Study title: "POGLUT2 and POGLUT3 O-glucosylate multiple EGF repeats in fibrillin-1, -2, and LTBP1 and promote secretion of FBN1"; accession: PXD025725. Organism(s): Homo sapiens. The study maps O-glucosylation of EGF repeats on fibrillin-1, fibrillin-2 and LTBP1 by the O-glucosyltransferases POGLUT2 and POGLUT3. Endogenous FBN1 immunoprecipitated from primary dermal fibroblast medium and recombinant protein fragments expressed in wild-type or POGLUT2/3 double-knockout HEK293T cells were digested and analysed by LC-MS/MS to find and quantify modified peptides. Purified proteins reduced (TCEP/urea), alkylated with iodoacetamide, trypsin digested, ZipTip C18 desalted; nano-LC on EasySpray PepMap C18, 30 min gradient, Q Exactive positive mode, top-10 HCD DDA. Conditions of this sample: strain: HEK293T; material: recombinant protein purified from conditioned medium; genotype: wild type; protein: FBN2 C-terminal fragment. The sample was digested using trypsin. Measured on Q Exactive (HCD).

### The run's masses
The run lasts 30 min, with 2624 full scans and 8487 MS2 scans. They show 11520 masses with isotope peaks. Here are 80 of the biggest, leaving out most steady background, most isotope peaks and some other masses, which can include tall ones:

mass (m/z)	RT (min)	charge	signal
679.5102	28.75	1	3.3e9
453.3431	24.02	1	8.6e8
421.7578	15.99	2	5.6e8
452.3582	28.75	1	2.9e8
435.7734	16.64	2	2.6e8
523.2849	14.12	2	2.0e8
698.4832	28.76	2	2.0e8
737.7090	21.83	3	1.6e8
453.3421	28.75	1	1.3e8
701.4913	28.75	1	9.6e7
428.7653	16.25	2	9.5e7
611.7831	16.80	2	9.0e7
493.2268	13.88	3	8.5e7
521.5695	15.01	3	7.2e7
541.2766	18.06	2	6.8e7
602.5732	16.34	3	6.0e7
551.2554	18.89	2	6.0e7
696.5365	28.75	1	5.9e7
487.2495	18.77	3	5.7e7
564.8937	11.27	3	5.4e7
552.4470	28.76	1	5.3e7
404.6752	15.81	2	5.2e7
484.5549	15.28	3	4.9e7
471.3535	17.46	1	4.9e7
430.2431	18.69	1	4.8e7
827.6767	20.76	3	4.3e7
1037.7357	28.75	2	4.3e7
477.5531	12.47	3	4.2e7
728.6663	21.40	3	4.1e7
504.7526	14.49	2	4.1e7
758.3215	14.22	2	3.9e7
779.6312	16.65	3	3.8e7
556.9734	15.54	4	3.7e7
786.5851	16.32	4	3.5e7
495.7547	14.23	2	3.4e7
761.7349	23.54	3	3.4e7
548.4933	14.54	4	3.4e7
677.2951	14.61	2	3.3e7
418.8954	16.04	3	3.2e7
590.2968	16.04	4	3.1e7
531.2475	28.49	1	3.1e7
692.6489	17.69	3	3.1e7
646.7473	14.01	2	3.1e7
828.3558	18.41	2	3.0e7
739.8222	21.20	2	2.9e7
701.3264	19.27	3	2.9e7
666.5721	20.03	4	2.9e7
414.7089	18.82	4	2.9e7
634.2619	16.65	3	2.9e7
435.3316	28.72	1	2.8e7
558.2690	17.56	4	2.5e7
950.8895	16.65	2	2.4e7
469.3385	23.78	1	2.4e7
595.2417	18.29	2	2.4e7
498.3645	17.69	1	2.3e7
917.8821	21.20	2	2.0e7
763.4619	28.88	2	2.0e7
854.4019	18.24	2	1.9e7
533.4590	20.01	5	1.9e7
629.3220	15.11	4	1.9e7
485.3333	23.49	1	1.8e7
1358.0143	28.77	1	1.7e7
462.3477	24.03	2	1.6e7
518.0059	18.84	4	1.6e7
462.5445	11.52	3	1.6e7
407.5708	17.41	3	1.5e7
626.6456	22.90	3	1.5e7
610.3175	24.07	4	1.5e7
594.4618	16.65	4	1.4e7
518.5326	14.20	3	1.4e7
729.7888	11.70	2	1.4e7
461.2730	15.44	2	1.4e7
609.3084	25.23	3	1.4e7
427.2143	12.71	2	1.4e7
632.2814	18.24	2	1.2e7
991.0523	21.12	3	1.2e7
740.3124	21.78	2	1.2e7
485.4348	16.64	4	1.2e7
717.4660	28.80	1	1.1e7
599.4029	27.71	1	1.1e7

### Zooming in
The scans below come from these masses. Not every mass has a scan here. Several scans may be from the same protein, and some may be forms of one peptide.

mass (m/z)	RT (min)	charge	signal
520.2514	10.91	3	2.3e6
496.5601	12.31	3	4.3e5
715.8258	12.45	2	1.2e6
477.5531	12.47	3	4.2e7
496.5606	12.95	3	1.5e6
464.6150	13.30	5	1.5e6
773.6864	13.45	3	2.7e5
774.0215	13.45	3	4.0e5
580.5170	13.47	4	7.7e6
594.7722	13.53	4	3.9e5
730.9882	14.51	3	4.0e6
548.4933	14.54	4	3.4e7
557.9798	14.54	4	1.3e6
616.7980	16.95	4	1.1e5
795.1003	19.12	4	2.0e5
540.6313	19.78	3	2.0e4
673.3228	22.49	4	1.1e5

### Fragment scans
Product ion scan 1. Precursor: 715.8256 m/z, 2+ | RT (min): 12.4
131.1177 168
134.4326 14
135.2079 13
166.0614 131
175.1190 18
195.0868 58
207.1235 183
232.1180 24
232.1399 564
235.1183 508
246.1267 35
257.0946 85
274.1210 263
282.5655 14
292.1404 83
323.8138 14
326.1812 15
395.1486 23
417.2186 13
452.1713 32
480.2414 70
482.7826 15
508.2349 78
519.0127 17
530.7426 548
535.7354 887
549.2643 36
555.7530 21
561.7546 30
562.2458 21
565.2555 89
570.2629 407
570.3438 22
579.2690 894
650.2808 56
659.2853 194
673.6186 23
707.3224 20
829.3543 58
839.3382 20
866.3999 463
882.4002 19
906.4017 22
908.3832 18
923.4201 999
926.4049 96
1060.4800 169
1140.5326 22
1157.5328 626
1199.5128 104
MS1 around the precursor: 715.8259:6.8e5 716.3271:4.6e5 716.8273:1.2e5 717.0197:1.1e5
Peptide call: IC(cam)PHGPGYTTDGR [99%]
Assignments: {"175.1190": "y1", "195.0868": "internal-HG", "207.1235": "internal-PH-CO", "232.1399": "y2", "235.1183": "internal-PH", "246.1267": "a2", "274.1210": "b2", "292.1404": "internal-PHG", "395.1486": "internal-C(cam)PH", "452.1713": "internal-C(cam)PHG", "480.2414": "a4", "508.2349": "b4", "530.7426": "y10 2+", "549.2643": "y5", "565.2555": "b5", "570.2629": "y11-H2O 2+", "579.2690": "y11 2+", "650.2808": "y12-H2O 2+", "659.2853": "y12 2+", "866.3999": "y8", "882.4002": "b8", "906.4017": "y9-NH3", "923.4201": "y9", "1060.4800": "y10", "1157.5328": "y11", "1199.5128": "b11"}

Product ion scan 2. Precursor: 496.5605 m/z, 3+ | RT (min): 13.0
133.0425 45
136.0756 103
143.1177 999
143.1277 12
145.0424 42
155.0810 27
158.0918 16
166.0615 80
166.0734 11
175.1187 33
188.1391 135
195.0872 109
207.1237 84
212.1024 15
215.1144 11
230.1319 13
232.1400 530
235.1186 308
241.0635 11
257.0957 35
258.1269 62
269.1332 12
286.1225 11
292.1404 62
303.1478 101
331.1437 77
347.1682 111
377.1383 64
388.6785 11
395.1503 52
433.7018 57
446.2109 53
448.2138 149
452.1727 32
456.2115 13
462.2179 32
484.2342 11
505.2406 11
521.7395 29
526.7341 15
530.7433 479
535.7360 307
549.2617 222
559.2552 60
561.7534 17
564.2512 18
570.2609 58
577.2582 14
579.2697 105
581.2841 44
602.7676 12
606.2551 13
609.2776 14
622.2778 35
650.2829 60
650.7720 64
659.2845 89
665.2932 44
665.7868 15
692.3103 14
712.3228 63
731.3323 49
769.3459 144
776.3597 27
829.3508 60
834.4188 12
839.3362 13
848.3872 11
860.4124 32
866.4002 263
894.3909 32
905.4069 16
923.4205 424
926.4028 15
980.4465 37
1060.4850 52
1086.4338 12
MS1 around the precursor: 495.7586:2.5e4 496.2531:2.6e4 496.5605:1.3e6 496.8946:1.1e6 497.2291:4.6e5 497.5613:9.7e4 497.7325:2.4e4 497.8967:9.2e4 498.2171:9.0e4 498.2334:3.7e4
Against scan 1, the neutral mass is about 57.02 Da heavier. Recurring here: scan 1's y2, y5, y8, y9, y10, y10 2+, y11 2+ and y12 2+. Moved by the same mass: scan 1's b2 to 331.1437, b5 to 622.2778.
Peptide call: (cam)-IC(cam)PHGPGYTTDGR [85%]
Assignments: {"133.0425": "imm(C(cam))", "136.0756": "imm(Y)", "143.1177": "a1", "155.0810": "internal-GP", "158.0918": "y1-NH3", "175.1187": "y1", "195.0872": "internal-HG", "207.1237": "internal-PH-CO", "212.1024": "internal-GPG", "215.1144": "y2-NH3", "232.1400": "y2", "235.1186": "internal-PH", "292.1404": "internal-PHG", "303.1478": "a2", "331.1437": "b2", "347.1682": "y3", "388.6785": "b7 2+", "395.1503": "internal-C(cam)PH", "433.7018": "y8 2+", "446.2109": "internal-PHGPG", "448.2138": "y4", "452.1727": "internal-C(cam)PHG", "462.2179": "y9 2+", "521.7395": "y10-H2O 2+", "530.7433": "y10 2+", "549.2617": "y5", "570.2609": "y11-H2O 2+", "579.2697": "y11 2+", "609.2776": "internal-PHGPGY", "622.2778": "b5", "650.2829": "y12-H2O 2+", "650.7720": "y12-NH3 2+", "659.2845": "y12 2+", "712.3228": "y6", "769.3459": "y7", "848.3872": "y8-H2O", "866.4002": "y8", "905.4069": "y9-H2O", "923.4205": "y9", "1060.4850": "y10"}

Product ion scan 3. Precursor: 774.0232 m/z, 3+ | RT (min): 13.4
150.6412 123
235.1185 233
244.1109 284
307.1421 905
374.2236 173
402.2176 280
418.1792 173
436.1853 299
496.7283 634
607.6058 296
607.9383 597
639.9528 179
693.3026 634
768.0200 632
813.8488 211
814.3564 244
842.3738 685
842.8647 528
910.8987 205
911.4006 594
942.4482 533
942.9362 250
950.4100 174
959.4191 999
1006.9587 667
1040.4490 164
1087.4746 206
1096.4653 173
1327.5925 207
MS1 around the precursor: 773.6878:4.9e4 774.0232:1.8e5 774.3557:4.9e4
Peptide call: KIC(cam)PHGPGYTTDGRDIDEC(cam)K isolated at M+1 [90%]
Assignments: {"235.1185": "internal-PH", "307.1421": "y2", "374.2236": "a3", "402.2176": "b3", "418.1792": "y3-H2O", "436.1853": "y3", "496.7283": "y8 2+", "639.9528": "y17 3+", "768.0200": "prec-NH3 3+", "813.8488": "y14 2+", "814.3564": "y14 2+ 13C", "842.3738": "y15 2+", "910.8987": "y16 2+", "911.4006": "y16 2+ 13C", "942.4482": "b17 2+", "950.4100": "y17-H2O 2+", "959.4191": "y17 2+", "1006.9587": "b18 2+", "1087.4746": "y19-NH3 2+", "1327.5925": "b12"}

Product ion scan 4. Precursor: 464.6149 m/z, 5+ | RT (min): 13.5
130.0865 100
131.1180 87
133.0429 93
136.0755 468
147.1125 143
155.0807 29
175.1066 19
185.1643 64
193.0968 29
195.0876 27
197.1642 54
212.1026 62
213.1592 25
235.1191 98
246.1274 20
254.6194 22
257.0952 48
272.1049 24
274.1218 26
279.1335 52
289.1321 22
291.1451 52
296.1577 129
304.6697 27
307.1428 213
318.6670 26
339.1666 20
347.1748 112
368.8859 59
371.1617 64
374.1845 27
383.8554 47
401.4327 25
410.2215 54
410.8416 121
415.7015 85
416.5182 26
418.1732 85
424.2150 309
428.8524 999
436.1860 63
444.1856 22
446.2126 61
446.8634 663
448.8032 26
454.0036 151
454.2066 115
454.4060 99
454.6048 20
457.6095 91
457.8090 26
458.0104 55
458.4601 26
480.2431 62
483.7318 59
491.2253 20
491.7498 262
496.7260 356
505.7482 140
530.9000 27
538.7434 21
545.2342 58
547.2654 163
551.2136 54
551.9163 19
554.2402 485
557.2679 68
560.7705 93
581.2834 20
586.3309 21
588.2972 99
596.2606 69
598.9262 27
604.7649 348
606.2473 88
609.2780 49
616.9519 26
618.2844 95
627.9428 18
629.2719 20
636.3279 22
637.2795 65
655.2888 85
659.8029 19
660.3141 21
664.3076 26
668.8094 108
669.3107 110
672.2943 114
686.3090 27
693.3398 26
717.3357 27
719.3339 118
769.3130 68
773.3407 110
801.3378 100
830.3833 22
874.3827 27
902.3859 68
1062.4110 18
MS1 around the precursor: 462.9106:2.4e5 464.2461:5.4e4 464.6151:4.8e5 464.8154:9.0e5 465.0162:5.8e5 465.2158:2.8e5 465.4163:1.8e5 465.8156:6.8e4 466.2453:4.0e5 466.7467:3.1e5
Peptide call: KIC(cam)PHGPGYTTDGRDIDEC(cam)K [99%]
Assignments: {"130.0865": "y1-NH3", "133.0429": "imm(C(cam))", "136.0755": "imm(Y)", "147.1125": "y1", "193.0968": "b3-NH3 2+", "212.1026": "internal-GPG", "289.1321": "y2-H2O", "307.1428": "y2", "318.6670": "b5 2+", "347.1748": "b6 2+", "415.7015": "b8-NH3 2+", "418.1732": "y3-H2O", "424.2150": "b8 2+", "436.1860": "y3", "444.1856": "internal-DGRD", "446.2126": "internal-PHGPG", "496.7260": "y8 2+", "505.7482": "b9 2+", "545.2342": "y9-H2O 2+", "547.2654": "b10-H2O 2+", "551.2136": "y4", "554.2402": "y9 2+", "604.7649": "y10 2+", "609.2780": "internal-PHGPGY", "636.3279": "b5", "655.2888": "y11 2+", "693.3398": "b6", "902.3859": "y16-NH3 2+"}

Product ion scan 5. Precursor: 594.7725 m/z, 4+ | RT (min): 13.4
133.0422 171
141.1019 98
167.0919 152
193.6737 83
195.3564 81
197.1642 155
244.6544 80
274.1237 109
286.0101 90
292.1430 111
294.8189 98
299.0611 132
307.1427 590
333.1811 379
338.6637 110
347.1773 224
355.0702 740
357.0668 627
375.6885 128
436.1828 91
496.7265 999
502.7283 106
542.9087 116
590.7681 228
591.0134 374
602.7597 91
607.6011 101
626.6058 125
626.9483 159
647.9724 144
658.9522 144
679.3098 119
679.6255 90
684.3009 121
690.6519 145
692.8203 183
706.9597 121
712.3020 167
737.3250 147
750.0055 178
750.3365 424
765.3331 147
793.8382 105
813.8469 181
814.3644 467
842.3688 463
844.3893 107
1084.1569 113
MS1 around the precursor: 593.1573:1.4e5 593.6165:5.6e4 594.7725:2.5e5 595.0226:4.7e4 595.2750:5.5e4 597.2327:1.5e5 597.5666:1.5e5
Peptide call: unassigned

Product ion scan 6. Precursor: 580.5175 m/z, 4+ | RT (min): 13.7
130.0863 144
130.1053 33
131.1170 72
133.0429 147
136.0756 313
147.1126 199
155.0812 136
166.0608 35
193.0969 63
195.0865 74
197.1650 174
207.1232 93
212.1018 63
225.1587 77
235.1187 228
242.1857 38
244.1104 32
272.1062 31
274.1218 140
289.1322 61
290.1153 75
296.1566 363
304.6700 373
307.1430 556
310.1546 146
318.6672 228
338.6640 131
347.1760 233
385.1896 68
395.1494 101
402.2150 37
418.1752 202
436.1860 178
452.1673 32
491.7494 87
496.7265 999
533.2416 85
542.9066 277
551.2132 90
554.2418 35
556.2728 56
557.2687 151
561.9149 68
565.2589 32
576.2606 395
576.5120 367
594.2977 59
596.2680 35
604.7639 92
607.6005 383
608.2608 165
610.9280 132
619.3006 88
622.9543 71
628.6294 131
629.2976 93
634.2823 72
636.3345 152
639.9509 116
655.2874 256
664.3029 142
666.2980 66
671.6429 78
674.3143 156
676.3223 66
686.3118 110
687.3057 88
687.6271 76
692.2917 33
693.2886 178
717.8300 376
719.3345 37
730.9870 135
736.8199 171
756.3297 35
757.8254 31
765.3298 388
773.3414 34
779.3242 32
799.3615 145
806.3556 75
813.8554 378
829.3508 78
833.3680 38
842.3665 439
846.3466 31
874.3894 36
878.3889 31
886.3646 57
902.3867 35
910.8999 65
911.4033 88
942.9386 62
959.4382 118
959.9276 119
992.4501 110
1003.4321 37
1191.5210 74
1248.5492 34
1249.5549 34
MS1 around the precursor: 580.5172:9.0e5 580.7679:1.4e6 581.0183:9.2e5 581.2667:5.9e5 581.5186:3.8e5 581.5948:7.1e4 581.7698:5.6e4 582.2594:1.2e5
The same neutral mass as scan 4, at another charge and at about the same time. Shared peaks include scan 4's y1, y2, y3, y4, y8 2+, y9 2+, y10 2+ and y11 2+.
Peptide call: KIC(cam)PHGPGYTTDGRDIDEC(cam)K [99%]
Assignments: {"130.0863": "y1-NH3", "133.0429": "imm(C(cam))", "136.0756": "imm(Y)", "147.1126": "y1", "155.0812": "internal-GP", "193.0969": "b3-NH3 2+", "195.0865": "internal-HG", "207.1232": "internal-PH-CO", "212.1018": "internal-GPG", "225.1587": "b2-NH3", "235.1187": "internal-PH", "242.1857": "b2", "274.1218": "internal-IC(cam)", "289.1322": "y2-H2O", "290.1153": "y2-NH3", "307.1430": "y2", "310.1546": "b5-NH3 2+", "318.6672": "b5 2+", "338.6640": "b6-NH3 2+", "347.1760": "b6 2+", "385.1896": "b3-NH3", "395.1494": "internal-C(cam)PH", "402.2150": "b3", "418.1752": "y3-H2O", "436.1860": "y3", "452.1673": "internal-C(cam)PHG", "496.7265": "y8 2+", "542.9066": "y14 3+", "551.2132": "y4", "554.2418": "y9 2+", "556.2728": "b10 2+", "561.9149": "y15 3+", "576.2606": "prec-NH3 4+", "576.5120": "prec-NH3 4+ 13C", "604.7639": "y10 2+", "607.6005": "y16 3+", "619.3006": "b5-NH3", "628.6294": "b17 3+", "636.3345": "b5", "639.9509": "y17 3+", "655.2874": "y11 2+", "664.3029": "y5", "671.6429": "b18 3+", "676.3223": "b6-NH3", "693.2886": "y18 3+", "730.9870": "y19 3+", "736.8199": "y12 2+", "756.3297": "y13-H2O 2+", "765.3298": "y13 2+", "779.3242": "y6", "813.8554": "y14 2+", "833.3680": "y15-H2O 2+", "842.3665": "y15 2+", "902.3867": "y16-NH3 2+", "910.8999": "y16 2+", "911.4033": "y16 2+ 13C", "992.4501": "y8"}

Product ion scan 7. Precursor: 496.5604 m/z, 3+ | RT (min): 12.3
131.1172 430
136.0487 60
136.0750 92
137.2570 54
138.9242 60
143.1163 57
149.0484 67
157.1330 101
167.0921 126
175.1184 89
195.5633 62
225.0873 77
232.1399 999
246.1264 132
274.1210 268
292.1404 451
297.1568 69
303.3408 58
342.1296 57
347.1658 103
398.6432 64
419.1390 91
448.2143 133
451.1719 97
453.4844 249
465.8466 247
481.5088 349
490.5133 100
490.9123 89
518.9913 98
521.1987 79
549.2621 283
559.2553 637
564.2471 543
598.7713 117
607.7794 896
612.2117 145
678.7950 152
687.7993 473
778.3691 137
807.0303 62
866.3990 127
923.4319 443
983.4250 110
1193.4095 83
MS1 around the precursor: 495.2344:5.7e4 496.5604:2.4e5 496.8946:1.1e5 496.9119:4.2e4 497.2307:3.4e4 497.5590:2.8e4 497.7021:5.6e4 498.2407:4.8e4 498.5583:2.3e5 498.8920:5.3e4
Same precursor as scan 2. A modification may sit on another residue here, which would move the fragments between the two sites. Recurring here: scan 2's y1, y2, y3, y4, y5 and y8.
Peptide call: IC(cam)PH(cam)GPGYTTDGR [75%]
Assignments: {"136.0750": "imm(Y)", "175.1184": "y1", "232.1399": "y2", "246.1264": "a2", "274.1210": "b2", "292.1404": "internal-PH(cam)", "347.1658": "y3", "448.2143": "y4", "549.2621": "y5", "559.2553": "y10 2+", "598.7713": "y11-H2O 2+", "607.7794": "y11 2+", "678.7950": "y12-H2O 2+", "687.7993": "y12 2+", "866.3990": "y8"}

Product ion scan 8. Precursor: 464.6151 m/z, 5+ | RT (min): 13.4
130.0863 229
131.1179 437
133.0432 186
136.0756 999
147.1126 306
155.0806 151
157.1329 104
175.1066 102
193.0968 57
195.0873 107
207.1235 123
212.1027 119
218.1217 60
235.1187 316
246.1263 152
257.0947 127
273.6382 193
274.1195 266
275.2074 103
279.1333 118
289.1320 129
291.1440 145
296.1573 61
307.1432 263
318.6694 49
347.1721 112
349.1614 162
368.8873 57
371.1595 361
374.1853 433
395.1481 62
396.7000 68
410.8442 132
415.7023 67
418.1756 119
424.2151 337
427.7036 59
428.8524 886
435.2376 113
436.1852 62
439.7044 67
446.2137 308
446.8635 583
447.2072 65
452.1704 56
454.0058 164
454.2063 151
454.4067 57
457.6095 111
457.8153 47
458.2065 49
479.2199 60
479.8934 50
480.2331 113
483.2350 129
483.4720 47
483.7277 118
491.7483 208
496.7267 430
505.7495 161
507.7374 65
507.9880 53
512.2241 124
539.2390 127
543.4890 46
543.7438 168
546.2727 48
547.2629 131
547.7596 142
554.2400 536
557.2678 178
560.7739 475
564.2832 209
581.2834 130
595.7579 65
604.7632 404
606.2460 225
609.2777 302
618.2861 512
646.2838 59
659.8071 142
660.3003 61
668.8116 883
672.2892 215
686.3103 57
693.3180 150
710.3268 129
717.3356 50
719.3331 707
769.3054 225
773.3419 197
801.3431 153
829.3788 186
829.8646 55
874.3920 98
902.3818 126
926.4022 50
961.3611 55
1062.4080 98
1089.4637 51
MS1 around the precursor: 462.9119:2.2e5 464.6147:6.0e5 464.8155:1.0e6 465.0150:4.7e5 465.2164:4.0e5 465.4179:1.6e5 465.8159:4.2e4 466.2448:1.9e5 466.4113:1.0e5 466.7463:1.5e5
Same neutral mass and time as scan 4, whose b6 2+, b8 2+, b9 2+, y2, y3, y8 2+, y9 2+ and y10 2+ recur. So this is probably the same peptide, although on its own this scan gives no match.
Peptide call: no peptide assigned

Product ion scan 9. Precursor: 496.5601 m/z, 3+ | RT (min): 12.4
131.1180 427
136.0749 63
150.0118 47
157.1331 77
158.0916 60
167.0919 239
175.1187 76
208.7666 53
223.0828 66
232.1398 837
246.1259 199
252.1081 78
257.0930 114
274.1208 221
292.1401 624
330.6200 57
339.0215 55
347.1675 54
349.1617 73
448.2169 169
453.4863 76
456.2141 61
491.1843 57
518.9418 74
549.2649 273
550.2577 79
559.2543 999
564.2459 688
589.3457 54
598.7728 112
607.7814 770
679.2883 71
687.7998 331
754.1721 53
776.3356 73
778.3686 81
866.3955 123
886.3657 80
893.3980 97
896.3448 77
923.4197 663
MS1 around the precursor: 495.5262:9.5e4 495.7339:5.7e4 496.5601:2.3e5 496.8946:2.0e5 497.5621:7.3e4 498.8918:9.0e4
The same precursor as scan 2. A modification may sit on another residue here, which would move the fragments between the two sites. Shared peaks include that scan's y1, y2, y3, y4, y5, y8 and y9.
Peptide call: IC(cam)PH(cam)GPGYTTDGR [90%]
Assignments: {"136.0749": "imm(Y)", "158.0916": "y1-NH3", "175.1187": "y1", "232.1398": "y2", "246.1259": "a2", "252.1081": "internal-H(cam)G", "274.1208": "b2", "292.1401": "internal-PH(cam)", "347.1675": "y3", "349.1617": "internal-PH(cam)G", "448.2169": "y4", "549.2649": "y5", "550.2577": "y10-H2O 2+", "559.2543": "y10 2+", "598.7728": "y11-H2O 2+", "607.7814": "y11 2+", "679.2883": "y12-NH3 2+", "687.7998": "y12 2+", "866.3955": "y8", "923.4197": "y9"}

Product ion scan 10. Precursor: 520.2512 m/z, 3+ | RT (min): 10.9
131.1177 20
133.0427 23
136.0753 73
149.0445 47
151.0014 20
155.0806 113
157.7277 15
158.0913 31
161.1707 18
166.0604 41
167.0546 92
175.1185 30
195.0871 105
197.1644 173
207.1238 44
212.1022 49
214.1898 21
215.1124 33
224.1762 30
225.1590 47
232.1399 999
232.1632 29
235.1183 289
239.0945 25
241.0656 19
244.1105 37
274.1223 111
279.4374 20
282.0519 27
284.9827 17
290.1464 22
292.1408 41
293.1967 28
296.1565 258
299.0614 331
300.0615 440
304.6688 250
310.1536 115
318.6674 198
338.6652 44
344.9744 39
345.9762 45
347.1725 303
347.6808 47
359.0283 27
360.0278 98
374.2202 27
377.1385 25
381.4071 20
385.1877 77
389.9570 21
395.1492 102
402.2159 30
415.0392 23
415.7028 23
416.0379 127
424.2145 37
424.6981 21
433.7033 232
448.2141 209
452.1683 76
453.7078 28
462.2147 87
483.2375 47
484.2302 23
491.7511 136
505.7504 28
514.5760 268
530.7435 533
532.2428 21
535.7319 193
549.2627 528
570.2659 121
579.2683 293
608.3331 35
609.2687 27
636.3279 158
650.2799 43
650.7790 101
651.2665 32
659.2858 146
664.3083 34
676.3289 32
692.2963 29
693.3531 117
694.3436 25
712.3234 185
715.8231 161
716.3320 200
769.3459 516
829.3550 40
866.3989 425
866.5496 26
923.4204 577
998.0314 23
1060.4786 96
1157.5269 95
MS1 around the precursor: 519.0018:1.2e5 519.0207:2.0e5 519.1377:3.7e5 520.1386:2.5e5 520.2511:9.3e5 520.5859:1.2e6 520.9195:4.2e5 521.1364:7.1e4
Compared with scan 2, this peptide measures about 71.07 Da heavier. Shared peaks include that scan's y8, y8 2+, y9, y9 2+, y10, y10 2+, y11 2+ and y12 2+. Shifted by that mass, divided by the ion's charge: that scan's b2 to 402.2159 (b3 here), b5 to 693.3531 (b6 here), b7 2+ to 424.2145 (b8 2+ here).
Peptide call: KIC(cam)PHGPGYTTDGR [99%]
Assignments: {"133.0427": "imm(C(cam))", "136.0753": "imm(Y)", "155.0806": "internal-GP", "158.0913": "y1-NH3", "175.1185": "y1", "195.0871": "internal-HG", "207.1238": "internal-PH-CO", "212.1022": "internal-GPG", "214.1898": "a2", "215.1124": "y2-NH3", "224.1762": "b2-H2O", "225.1590": "b2-NH3", "232.1399": "y2", "235.1183": "internal-PH", "274.1223": "internal-IC(cam)", "292.1408": "internal-PHG", "310.1536": "b5-NH3 2+", "318.6674": "b5 2+", "338.6652": "b6-NH3 2+", "374.2202": "a3", "385.1877": "b3-NH3", "395.1492": "internal-C(cam)PH", "402.2159": "b3", "415.7028": "b8-NH3 2+", "424.2145": "b8 2+", "424.6981": "y8-H2O 2+", "433.7033": "y8 2+", "448.2141": "y4", "452.1683": "internal-C(cam)PHG", "462.2147": "y9 2+", "505.7504": "b9 2+", "514.5760": "prec-NH3 3+", "530.7435": "y10 2+", "549.2627": "y5", "570.2659": "y11-H2O 2+", "579.2683": "y11 2+", "608.3331": "a5", "636.3279": "b5", "650.2799": "y12-H2O 2+", "659.2858": "y12 2+", "664.3083": "b12 2+", "676.3289": "b6-NH3", "693.3531": "b6", "712.3234": "y6", "715.8231": "y13 2+", "769.3459": "y7", "866.3989": "y8", "923.4204": "y9", "1060.4786": "y10", "1157.5269": "y11"}

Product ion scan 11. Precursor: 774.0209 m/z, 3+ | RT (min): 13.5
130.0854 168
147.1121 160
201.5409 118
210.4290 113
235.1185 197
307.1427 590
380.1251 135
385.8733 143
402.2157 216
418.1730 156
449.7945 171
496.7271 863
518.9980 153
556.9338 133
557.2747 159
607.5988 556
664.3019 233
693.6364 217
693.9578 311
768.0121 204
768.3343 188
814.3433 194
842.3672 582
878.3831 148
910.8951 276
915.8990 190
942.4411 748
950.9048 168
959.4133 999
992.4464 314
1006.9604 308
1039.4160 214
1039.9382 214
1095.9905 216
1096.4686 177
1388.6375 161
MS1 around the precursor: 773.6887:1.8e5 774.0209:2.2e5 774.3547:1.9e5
Peptide call: KIC(cam)PHGPGYTTDGRDIDEC(cam)K isolated at M+1 [90%]
Assignments: {"130.0854": "y1-NH3", "147.1121": "y1", "235.1185": "internal-PH", "307.1427": "y2", "402.2157": "b3", "418.1730": "y3-H2O", "496.7271": "y8 2+", "664.3019": "y5", "768.0121": "prec-NH3 3+", "842.3672": "y15 2+", "910.8951": "y16 2+", "942.4411": "b17 2+", "950.9048": "y17-NH3 2+", "959.4133": "y17 2+", "992.4464": "y8", "1006.9604": "b18 2+", "1095.9905": "y19 2+"}

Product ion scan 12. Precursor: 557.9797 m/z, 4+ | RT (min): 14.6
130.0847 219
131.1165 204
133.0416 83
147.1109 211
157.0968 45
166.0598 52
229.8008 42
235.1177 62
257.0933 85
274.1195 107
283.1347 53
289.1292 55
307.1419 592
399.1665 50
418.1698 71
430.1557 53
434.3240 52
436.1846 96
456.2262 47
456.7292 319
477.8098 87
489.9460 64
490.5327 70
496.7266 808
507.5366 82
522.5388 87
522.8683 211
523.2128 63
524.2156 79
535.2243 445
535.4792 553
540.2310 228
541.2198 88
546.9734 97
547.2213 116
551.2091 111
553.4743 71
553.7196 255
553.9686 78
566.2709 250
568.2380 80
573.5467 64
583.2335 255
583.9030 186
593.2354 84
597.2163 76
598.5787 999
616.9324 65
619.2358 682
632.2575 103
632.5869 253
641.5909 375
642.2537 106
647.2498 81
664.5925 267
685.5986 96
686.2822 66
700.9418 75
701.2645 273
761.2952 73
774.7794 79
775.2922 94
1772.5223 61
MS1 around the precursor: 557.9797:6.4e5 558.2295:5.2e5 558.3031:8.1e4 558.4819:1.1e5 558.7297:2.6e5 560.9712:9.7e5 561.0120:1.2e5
Relative to scan 4, the neutral mass is about 90.15 Da lighter. The peaks in common include scan 4's y1, y2, y3, y4 and y8 2+.
Peptide call: IC(cam)PHGPGYTTDGRDIDEC(cam)K + a calcium ion in place of two protons (+37.947 Da) (site open) [90%]
Assignments: {"130.0847": "y1-NH3", "133.0416": "imm(C(cam))", "147.1109": "y1", "235.1177": "internal-PH", "274.1195": "b2", "283.1347": "b5 2+", "307.1419": "y2", "418.1698": "y3-H2O", "436.1846": "y3", "496.7266": "y8 2+", "522.5388": "b14 3+", "523.2128": "y13 3+", "551.2091": "y4", "553.4743": "prec-H2O 4+", "553.7196": "prec-NH3 4+", "553.9686": "prec-NH3 4+ 13C", "598.5787": "b16 3+", "619.2358": "b11 2+", "641.5909": "b17 3+", "775.2922": "y13-H2O 2+"}

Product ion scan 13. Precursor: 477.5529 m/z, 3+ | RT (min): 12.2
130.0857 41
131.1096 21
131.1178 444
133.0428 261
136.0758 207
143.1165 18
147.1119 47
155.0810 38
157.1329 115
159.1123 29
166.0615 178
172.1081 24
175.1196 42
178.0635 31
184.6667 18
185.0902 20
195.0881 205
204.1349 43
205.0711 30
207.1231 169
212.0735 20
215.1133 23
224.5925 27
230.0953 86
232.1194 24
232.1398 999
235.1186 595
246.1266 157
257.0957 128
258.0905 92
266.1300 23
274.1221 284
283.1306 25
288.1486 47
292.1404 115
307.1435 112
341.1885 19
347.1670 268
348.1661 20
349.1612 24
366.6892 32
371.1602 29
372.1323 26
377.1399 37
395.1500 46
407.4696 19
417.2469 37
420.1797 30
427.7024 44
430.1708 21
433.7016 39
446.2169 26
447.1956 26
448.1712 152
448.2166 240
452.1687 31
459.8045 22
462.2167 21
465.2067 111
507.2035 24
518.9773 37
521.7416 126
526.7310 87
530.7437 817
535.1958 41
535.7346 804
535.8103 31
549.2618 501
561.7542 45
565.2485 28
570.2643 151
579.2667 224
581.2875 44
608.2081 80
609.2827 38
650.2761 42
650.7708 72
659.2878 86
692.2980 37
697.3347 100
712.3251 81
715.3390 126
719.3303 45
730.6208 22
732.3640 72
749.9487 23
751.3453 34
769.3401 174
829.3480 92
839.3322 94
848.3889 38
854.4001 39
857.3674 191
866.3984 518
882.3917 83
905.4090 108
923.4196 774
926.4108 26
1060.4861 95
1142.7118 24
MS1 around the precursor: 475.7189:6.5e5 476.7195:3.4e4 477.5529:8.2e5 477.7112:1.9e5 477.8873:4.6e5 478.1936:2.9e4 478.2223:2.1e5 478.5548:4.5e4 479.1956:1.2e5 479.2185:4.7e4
The same neutral mass as scan 1, at another charge and at about the same time. The peaks in common include scan 1's y2, y5, y8, y9, y10, y10 2+, y11 2+ and y12 2+.
Peptide call: IC(cam)PHGPGYTTDGR [99%]
Assignments: {"133.0428": "imm(C(cam))", "136.0758": "imm(Y)", "155.0810": "internal-GP", "175.1196": "y1", "195.0881": "internal-HG", "207.1231": "internal-PH-CO", "215.1133": "y2-NH3", "230.0953": "internal-C(cam)P-CO", "232.1398": "y2", "235.1186": "internal-PH", "246.1266": "a2", "258.0905": "internal-C(cam)P", "266.1300": "y5-H2O 2+", "274.1221": "b2", "283.1306": "b5 2+", "292.1404": "internal-PHG", "347.1670": "y3", "349.1612": "internal-HGPG", "395.1500": "internal-C(cam)PH", "433.7016": "y8 2+", "446.2169": "internal-PHGPG", "448.2166": "y4", "452.1687": "internal-C(cam)PHG", "462.2167": "y9 2+", "521.7416": "y10-H2O 2+", "530.7437": "y10 2+", "549.2618": "y5", "565.2485": "b5", "570.2643": "y11-H2O 2+", "579.2667": "y11 2+", "650.2761": "y12-H2O 2+", "650.7708": "y12-NH3 2+", "659.2878": "y12 2+", "712.3251": "y6", "719.3303": "b7", "751.3453": "y7-H2O", "769.3401": "y7", "848.3889": "y8-H2O", "854.4001": "a8", "866.3984": "y8", "882.3917": "b8", "905.4090": "y9-H2O", "923.4196": "y9", "1060.4861": "y10"}

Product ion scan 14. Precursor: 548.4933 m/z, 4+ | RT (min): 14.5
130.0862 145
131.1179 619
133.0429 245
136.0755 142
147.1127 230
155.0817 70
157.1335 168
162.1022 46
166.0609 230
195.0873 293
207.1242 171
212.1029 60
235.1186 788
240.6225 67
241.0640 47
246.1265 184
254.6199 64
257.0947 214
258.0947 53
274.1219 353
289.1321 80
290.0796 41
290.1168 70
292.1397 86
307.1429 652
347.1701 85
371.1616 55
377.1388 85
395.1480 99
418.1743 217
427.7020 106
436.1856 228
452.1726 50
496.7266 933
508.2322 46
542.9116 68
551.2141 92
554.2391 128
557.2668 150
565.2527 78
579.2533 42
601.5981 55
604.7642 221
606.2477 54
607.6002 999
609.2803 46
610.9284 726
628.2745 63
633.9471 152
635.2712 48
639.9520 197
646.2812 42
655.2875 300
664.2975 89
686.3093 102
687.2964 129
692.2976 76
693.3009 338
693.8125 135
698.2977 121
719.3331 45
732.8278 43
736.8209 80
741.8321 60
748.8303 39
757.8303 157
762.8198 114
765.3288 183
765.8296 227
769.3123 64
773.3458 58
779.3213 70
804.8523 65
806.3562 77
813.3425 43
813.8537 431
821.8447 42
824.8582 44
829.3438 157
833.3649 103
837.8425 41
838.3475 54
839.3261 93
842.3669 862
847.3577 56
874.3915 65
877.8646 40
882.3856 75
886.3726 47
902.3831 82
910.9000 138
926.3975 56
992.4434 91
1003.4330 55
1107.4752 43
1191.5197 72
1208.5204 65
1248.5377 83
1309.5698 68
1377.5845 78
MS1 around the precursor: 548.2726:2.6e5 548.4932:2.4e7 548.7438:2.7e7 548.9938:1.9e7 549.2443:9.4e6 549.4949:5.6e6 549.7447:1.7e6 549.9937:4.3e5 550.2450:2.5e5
Relative to scan 12, this peptide measures about 37.95 Da lighter. Shared peaks include that scan's b2, y1, y2, y3, y4 and y8 2+.
Peptide call: IC(cam)PHGPGYTTDGRDIDEC(cam)K [99%]
Assignments: {"130.0862": "y1-NH3", "133.0429": "imm(C(cam))", "136.0755": "imm(Y)", "147.1127": "y1", "155.0817": "internal-GP", "195.0873": "internal-HG", "207.1242": "internal-PH-CO", "212.1029": "internal-GPG", "235.1186": "internal-PH", "246.1265": "a2", "254.6199": "b4 2+", "274.1219": "b2", "289.1321": "y2-H2O", "290.0796": "internal-EC(cam)", "290.1168": "y2-NH3", "292.1397": "internal-PHG", "307.1429": "y2", "395.1480": "internal-C(cam)PH", "418.1743": "y3-H2O", "436.1856": "y3", "452.1726": "internal-C(cam)PHG", "496.7266": "y8 2+", "508.2322": "b4", "542.9116": "y14 3+", "551.2141": "y4", "554.2391": "y9 2+", "565.2527": "b5", "604.7642": "y10 2+", "607.6002": "y16 3+", "609.2803": "internal-PHGPGY", "635.2712": "internal-PGYTTD", "639.9520": "y17 3+", "646.2812": "y5-H2O", "655.2875": "y11 2+", "664.2975": "y5", "693.3009": "y18 3+", "719.3331": "b7", "736.8209": "y12 2+", "765.3288": "y13 2+", "765.8296": "y13 2+ 13C", "779.3213": "y6", "804.8523": "y14-H2O 2+", "813.8537": "y14 2+", "833.3649": "y15-H2O 2+", "842.3669": "y15 2+", "882.3856": "b8", "902.3831": "y16-NH3 2+", "910.9000": "y16 2+", "992.4434": "y8", "1107.4752": "y9", "1208.5204": "y10", "1309.5698": "y11"}

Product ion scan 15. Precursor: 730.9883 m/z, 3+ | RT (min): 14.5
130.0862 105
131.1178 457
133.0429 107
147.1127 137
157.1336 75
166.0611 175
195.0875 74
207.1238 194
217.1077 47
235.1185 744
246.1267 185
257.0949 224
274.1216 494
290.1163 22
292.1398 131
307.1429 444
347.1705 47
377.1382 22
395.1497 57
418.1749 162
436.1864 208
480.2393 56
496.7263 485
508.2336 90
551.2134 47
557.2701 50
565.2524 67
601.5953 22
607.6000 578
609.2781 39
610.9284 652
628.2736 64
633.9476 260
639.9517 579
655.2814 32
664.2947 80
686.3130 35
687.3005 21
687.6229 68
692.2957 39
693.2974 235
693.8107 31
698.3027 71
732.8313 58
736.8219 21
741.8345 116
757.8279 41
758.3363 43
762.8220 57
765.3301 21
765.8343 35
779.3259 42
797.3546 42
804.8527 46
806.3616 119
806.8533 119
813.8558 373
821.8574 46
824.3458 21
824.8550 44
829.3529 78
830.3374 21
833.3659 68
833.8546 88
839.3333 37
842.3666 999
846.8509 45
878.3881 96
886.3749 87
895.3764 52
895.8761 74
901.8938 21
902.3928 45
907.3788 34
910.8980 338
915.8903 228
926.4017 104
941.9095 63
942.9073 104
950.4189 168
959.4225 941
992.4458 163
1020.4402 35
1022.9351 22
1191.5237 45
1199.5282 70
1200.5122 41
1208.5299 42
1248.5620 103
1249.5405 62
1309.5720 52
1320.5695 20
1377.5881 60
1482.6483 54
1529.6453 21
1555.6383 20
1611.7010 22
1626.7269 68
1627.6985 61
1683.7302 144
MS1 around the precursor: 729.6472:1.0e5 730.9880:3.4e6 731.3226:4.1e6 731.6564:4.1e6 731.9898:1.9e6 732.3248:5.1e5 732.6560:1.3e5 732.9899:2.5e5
The same neutral mass as scan 14, at another charge and at about the same time. Recurring here: that scan's y12 2+, y13 2+, y14 2+, y15 2+, y16 2+, y16 3+, y17 3+ and y18 3+.
Peptide call: IC(cam)PHGPGYTTDGRDIDEC(cam)K [99%]
Assignments: {"130.0862": "y1-NH3", "133.0429": "imm(C(cam))", "147.1127": "y1", "195.0875": "internal-HG", "207.1238": "internal-PH-CO", "235.1185": "internal-PH", "246.1267": "a2", "274.1216": "b2", "290.1163": "y2-NH3", "292.1398": "internal-PHG", "307.1429": "y2", "395.1497": "internal-C(cam)PH", "418.1749": "y3-H2O", "436.1864": "y3", "480.2393": "a4", "496.7263": "y8 2+", "508.2336": "b4", "551.2134": "y4", "565.2524": "b5", "607.6000": "y16 3+", "609.2781": "internal-PHGPGY", "639.9517": "y17 3+", "655.2814": "y11 2+", "664.2947": "y5", "693.2974": "y18 3+", "698.3027": "b13-NH3 2+", "736.8219": "y12 2+", "765.3301": "y13 2+", "765.8343": "y13 2+ 13C", "779.3259": "y6", "804.8527": "y14-H2O 2+", "813.8558": "y14 2+", "833.3659": "y15-H2O 2+", "833.8546": "y15-NH3 2+", "842.3666": "y15 2+", "878.3881": "b16 2+", "901.8938": "y16-H2O 2+", "902.3928": "y16-NH3 2+", "910.8980": "y16 2+", "942.9073": "b17 2+", "950.4189": "y17-H2O 2+", "959.4225": "y17 2+", "992.4458": "y8", "1022.9351": "b18 2+", "1199.5282": "b11", "1208.5299": "y10", "1309.5720": "y11", "1529.6453": "y13", "1626.7269": "y14", "1683.7302": "y15"}

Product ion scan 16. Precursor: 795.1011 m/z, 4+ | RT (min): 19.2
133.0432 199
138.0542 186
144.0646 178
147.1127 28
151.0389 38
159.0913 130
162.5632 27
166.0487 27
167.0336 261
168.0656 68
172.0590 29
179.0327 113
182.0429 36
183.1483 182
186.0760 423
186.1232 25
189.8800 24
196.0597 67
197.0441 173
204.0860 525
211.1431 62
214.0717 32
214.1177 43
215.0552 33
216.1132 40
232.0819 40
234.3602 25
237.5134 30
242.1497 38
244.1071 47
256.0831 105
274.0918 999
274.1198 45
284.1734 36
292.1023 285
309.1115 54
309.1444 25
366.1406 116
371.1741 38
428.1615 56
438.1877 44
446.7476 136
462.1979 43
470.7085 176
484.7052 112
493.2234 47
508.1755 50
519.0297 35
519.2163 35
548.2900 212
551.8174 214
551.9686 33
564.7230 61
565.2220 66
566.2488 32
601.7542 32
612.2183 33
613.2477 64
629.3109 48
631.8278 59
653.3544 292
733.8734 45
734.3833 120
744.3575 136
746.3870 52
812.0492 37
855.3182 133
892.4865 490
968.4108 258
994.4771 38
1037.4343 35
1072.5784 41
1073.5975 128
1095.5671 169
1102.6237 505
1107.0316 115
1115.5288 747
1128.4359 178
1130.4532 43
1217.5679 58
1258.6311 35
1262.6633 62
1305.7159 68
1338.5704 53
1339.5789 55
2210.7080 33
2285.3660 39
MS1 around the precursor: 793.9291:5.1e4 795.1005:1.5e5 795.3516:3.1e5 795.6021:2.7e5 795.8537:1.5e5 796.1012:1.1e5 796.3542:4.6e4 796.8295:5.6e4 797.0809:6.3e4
Peptide call: GWGHQC(cam)ELC(cam)PLPGT(O-HexNAc1Hex1NeuAc2)AQYKK [90%]
Assignments: {"133.0432": "imm(C(cam))", "138.0542": "HexNAc fragment", "144.0646": "HexNAc fragment", "147.1127": "y1", "159.0913": "imm(W)", "168.0656": "HexNAc-2H2O", "183.1483": "internal-PL-CO", "186.0760": "HexNAc-H2O", "204.0860": "HexNAc", "211.1431": "internal-PL", "216.1132": "a2", "244.1071": "b2", "274.0918": "NeuAc-H2O", "274.1198": "internal-LC(cam)", "292.1023": "NeuAc", "366.1406": "HexHexNAc", "371.1741": "internal-LC(cam)P", "428.1615": "b7 2+", "438.1877": "b4", "446.7476": "y8 2+", "484.7052": "b8 2+", "551.8174": "y10 2+", "564.7230": "b9 2+", "565.2220": "b9 2+ 13C", "566.2488": "b5", "613.2477": "b10 2+", "631.8278": "y11 2+", "855.3182": "b7", "892.4865": "y8", "968.4108": "b8", "1102.6237": "y10", "1115.5288": "Y0 2+", "1128.4359": "b9", "1262.6633": "y11", "1338.5704": "b11", "1339.5789": "b11 13C"}

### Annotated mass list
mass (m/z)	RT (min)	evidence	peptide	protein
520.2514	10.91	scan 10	KIC(cam)PHGPGYTTDGR	FBN2
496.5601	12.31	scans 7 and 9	IC(cam)PH(cam)GPGYTTDGR	FBN2
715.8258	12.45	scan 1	IC(cam)PHGPGYTTDGR	FBN2
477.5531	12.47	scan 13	IC(cam)PHGPGYTTDGR	FBN2
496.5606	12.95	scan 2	(cam)-IC(cam)PHGPGYTTDGR	FBN2
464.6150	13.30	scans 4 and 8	KIC(cam)PHGPGYTTDGRDIDEC(cam)K	FBN2
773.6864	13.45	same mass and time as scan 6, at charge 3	KIC(cam)PHGPGYTTDGRDIDEC(cam)K	FBN2
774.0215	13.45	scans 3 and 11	KIC(cam)PHGPGYTTDGRDIDEC(cam)K isolated at M+1	FBN2
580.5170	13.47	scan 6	KIC(cam)PHGPGYTTDGRDIDEC(cam)K	FBN2
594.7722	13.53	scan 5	unassigned	-
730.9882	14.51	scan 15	IC(cam)PHGPGYTTDGRDIDEC(cam)K	FBN2
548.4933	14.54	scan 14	IC(cam)PHGPGYTTDGRDIDEC(cam)K	FBN2
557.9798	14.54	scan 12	IC(cam)PHGPGYTTDGRDIDEC(cam)K with a calcium ion in place of two protons (+37.947 Da) (unlocalised)	FBN2
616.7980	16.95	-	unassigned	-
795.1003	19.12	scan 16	GWGHQC(cam)ELC(cam)PLPGT(O-HexNAc1Hex1NeuAc2)AQYKK	FBN2
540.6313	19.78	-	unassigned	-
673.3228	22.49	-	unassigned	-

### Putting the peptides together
- Scans 1, 2, 3, 4, 6, 9, 10, 11, 12, 13, 14, 15 and 16: 5 peptides of Fibrillin-2 (FBN2, P35556). These scans cover residues 2417-2454 of its 2912 residues. Scan 7 may belong here too.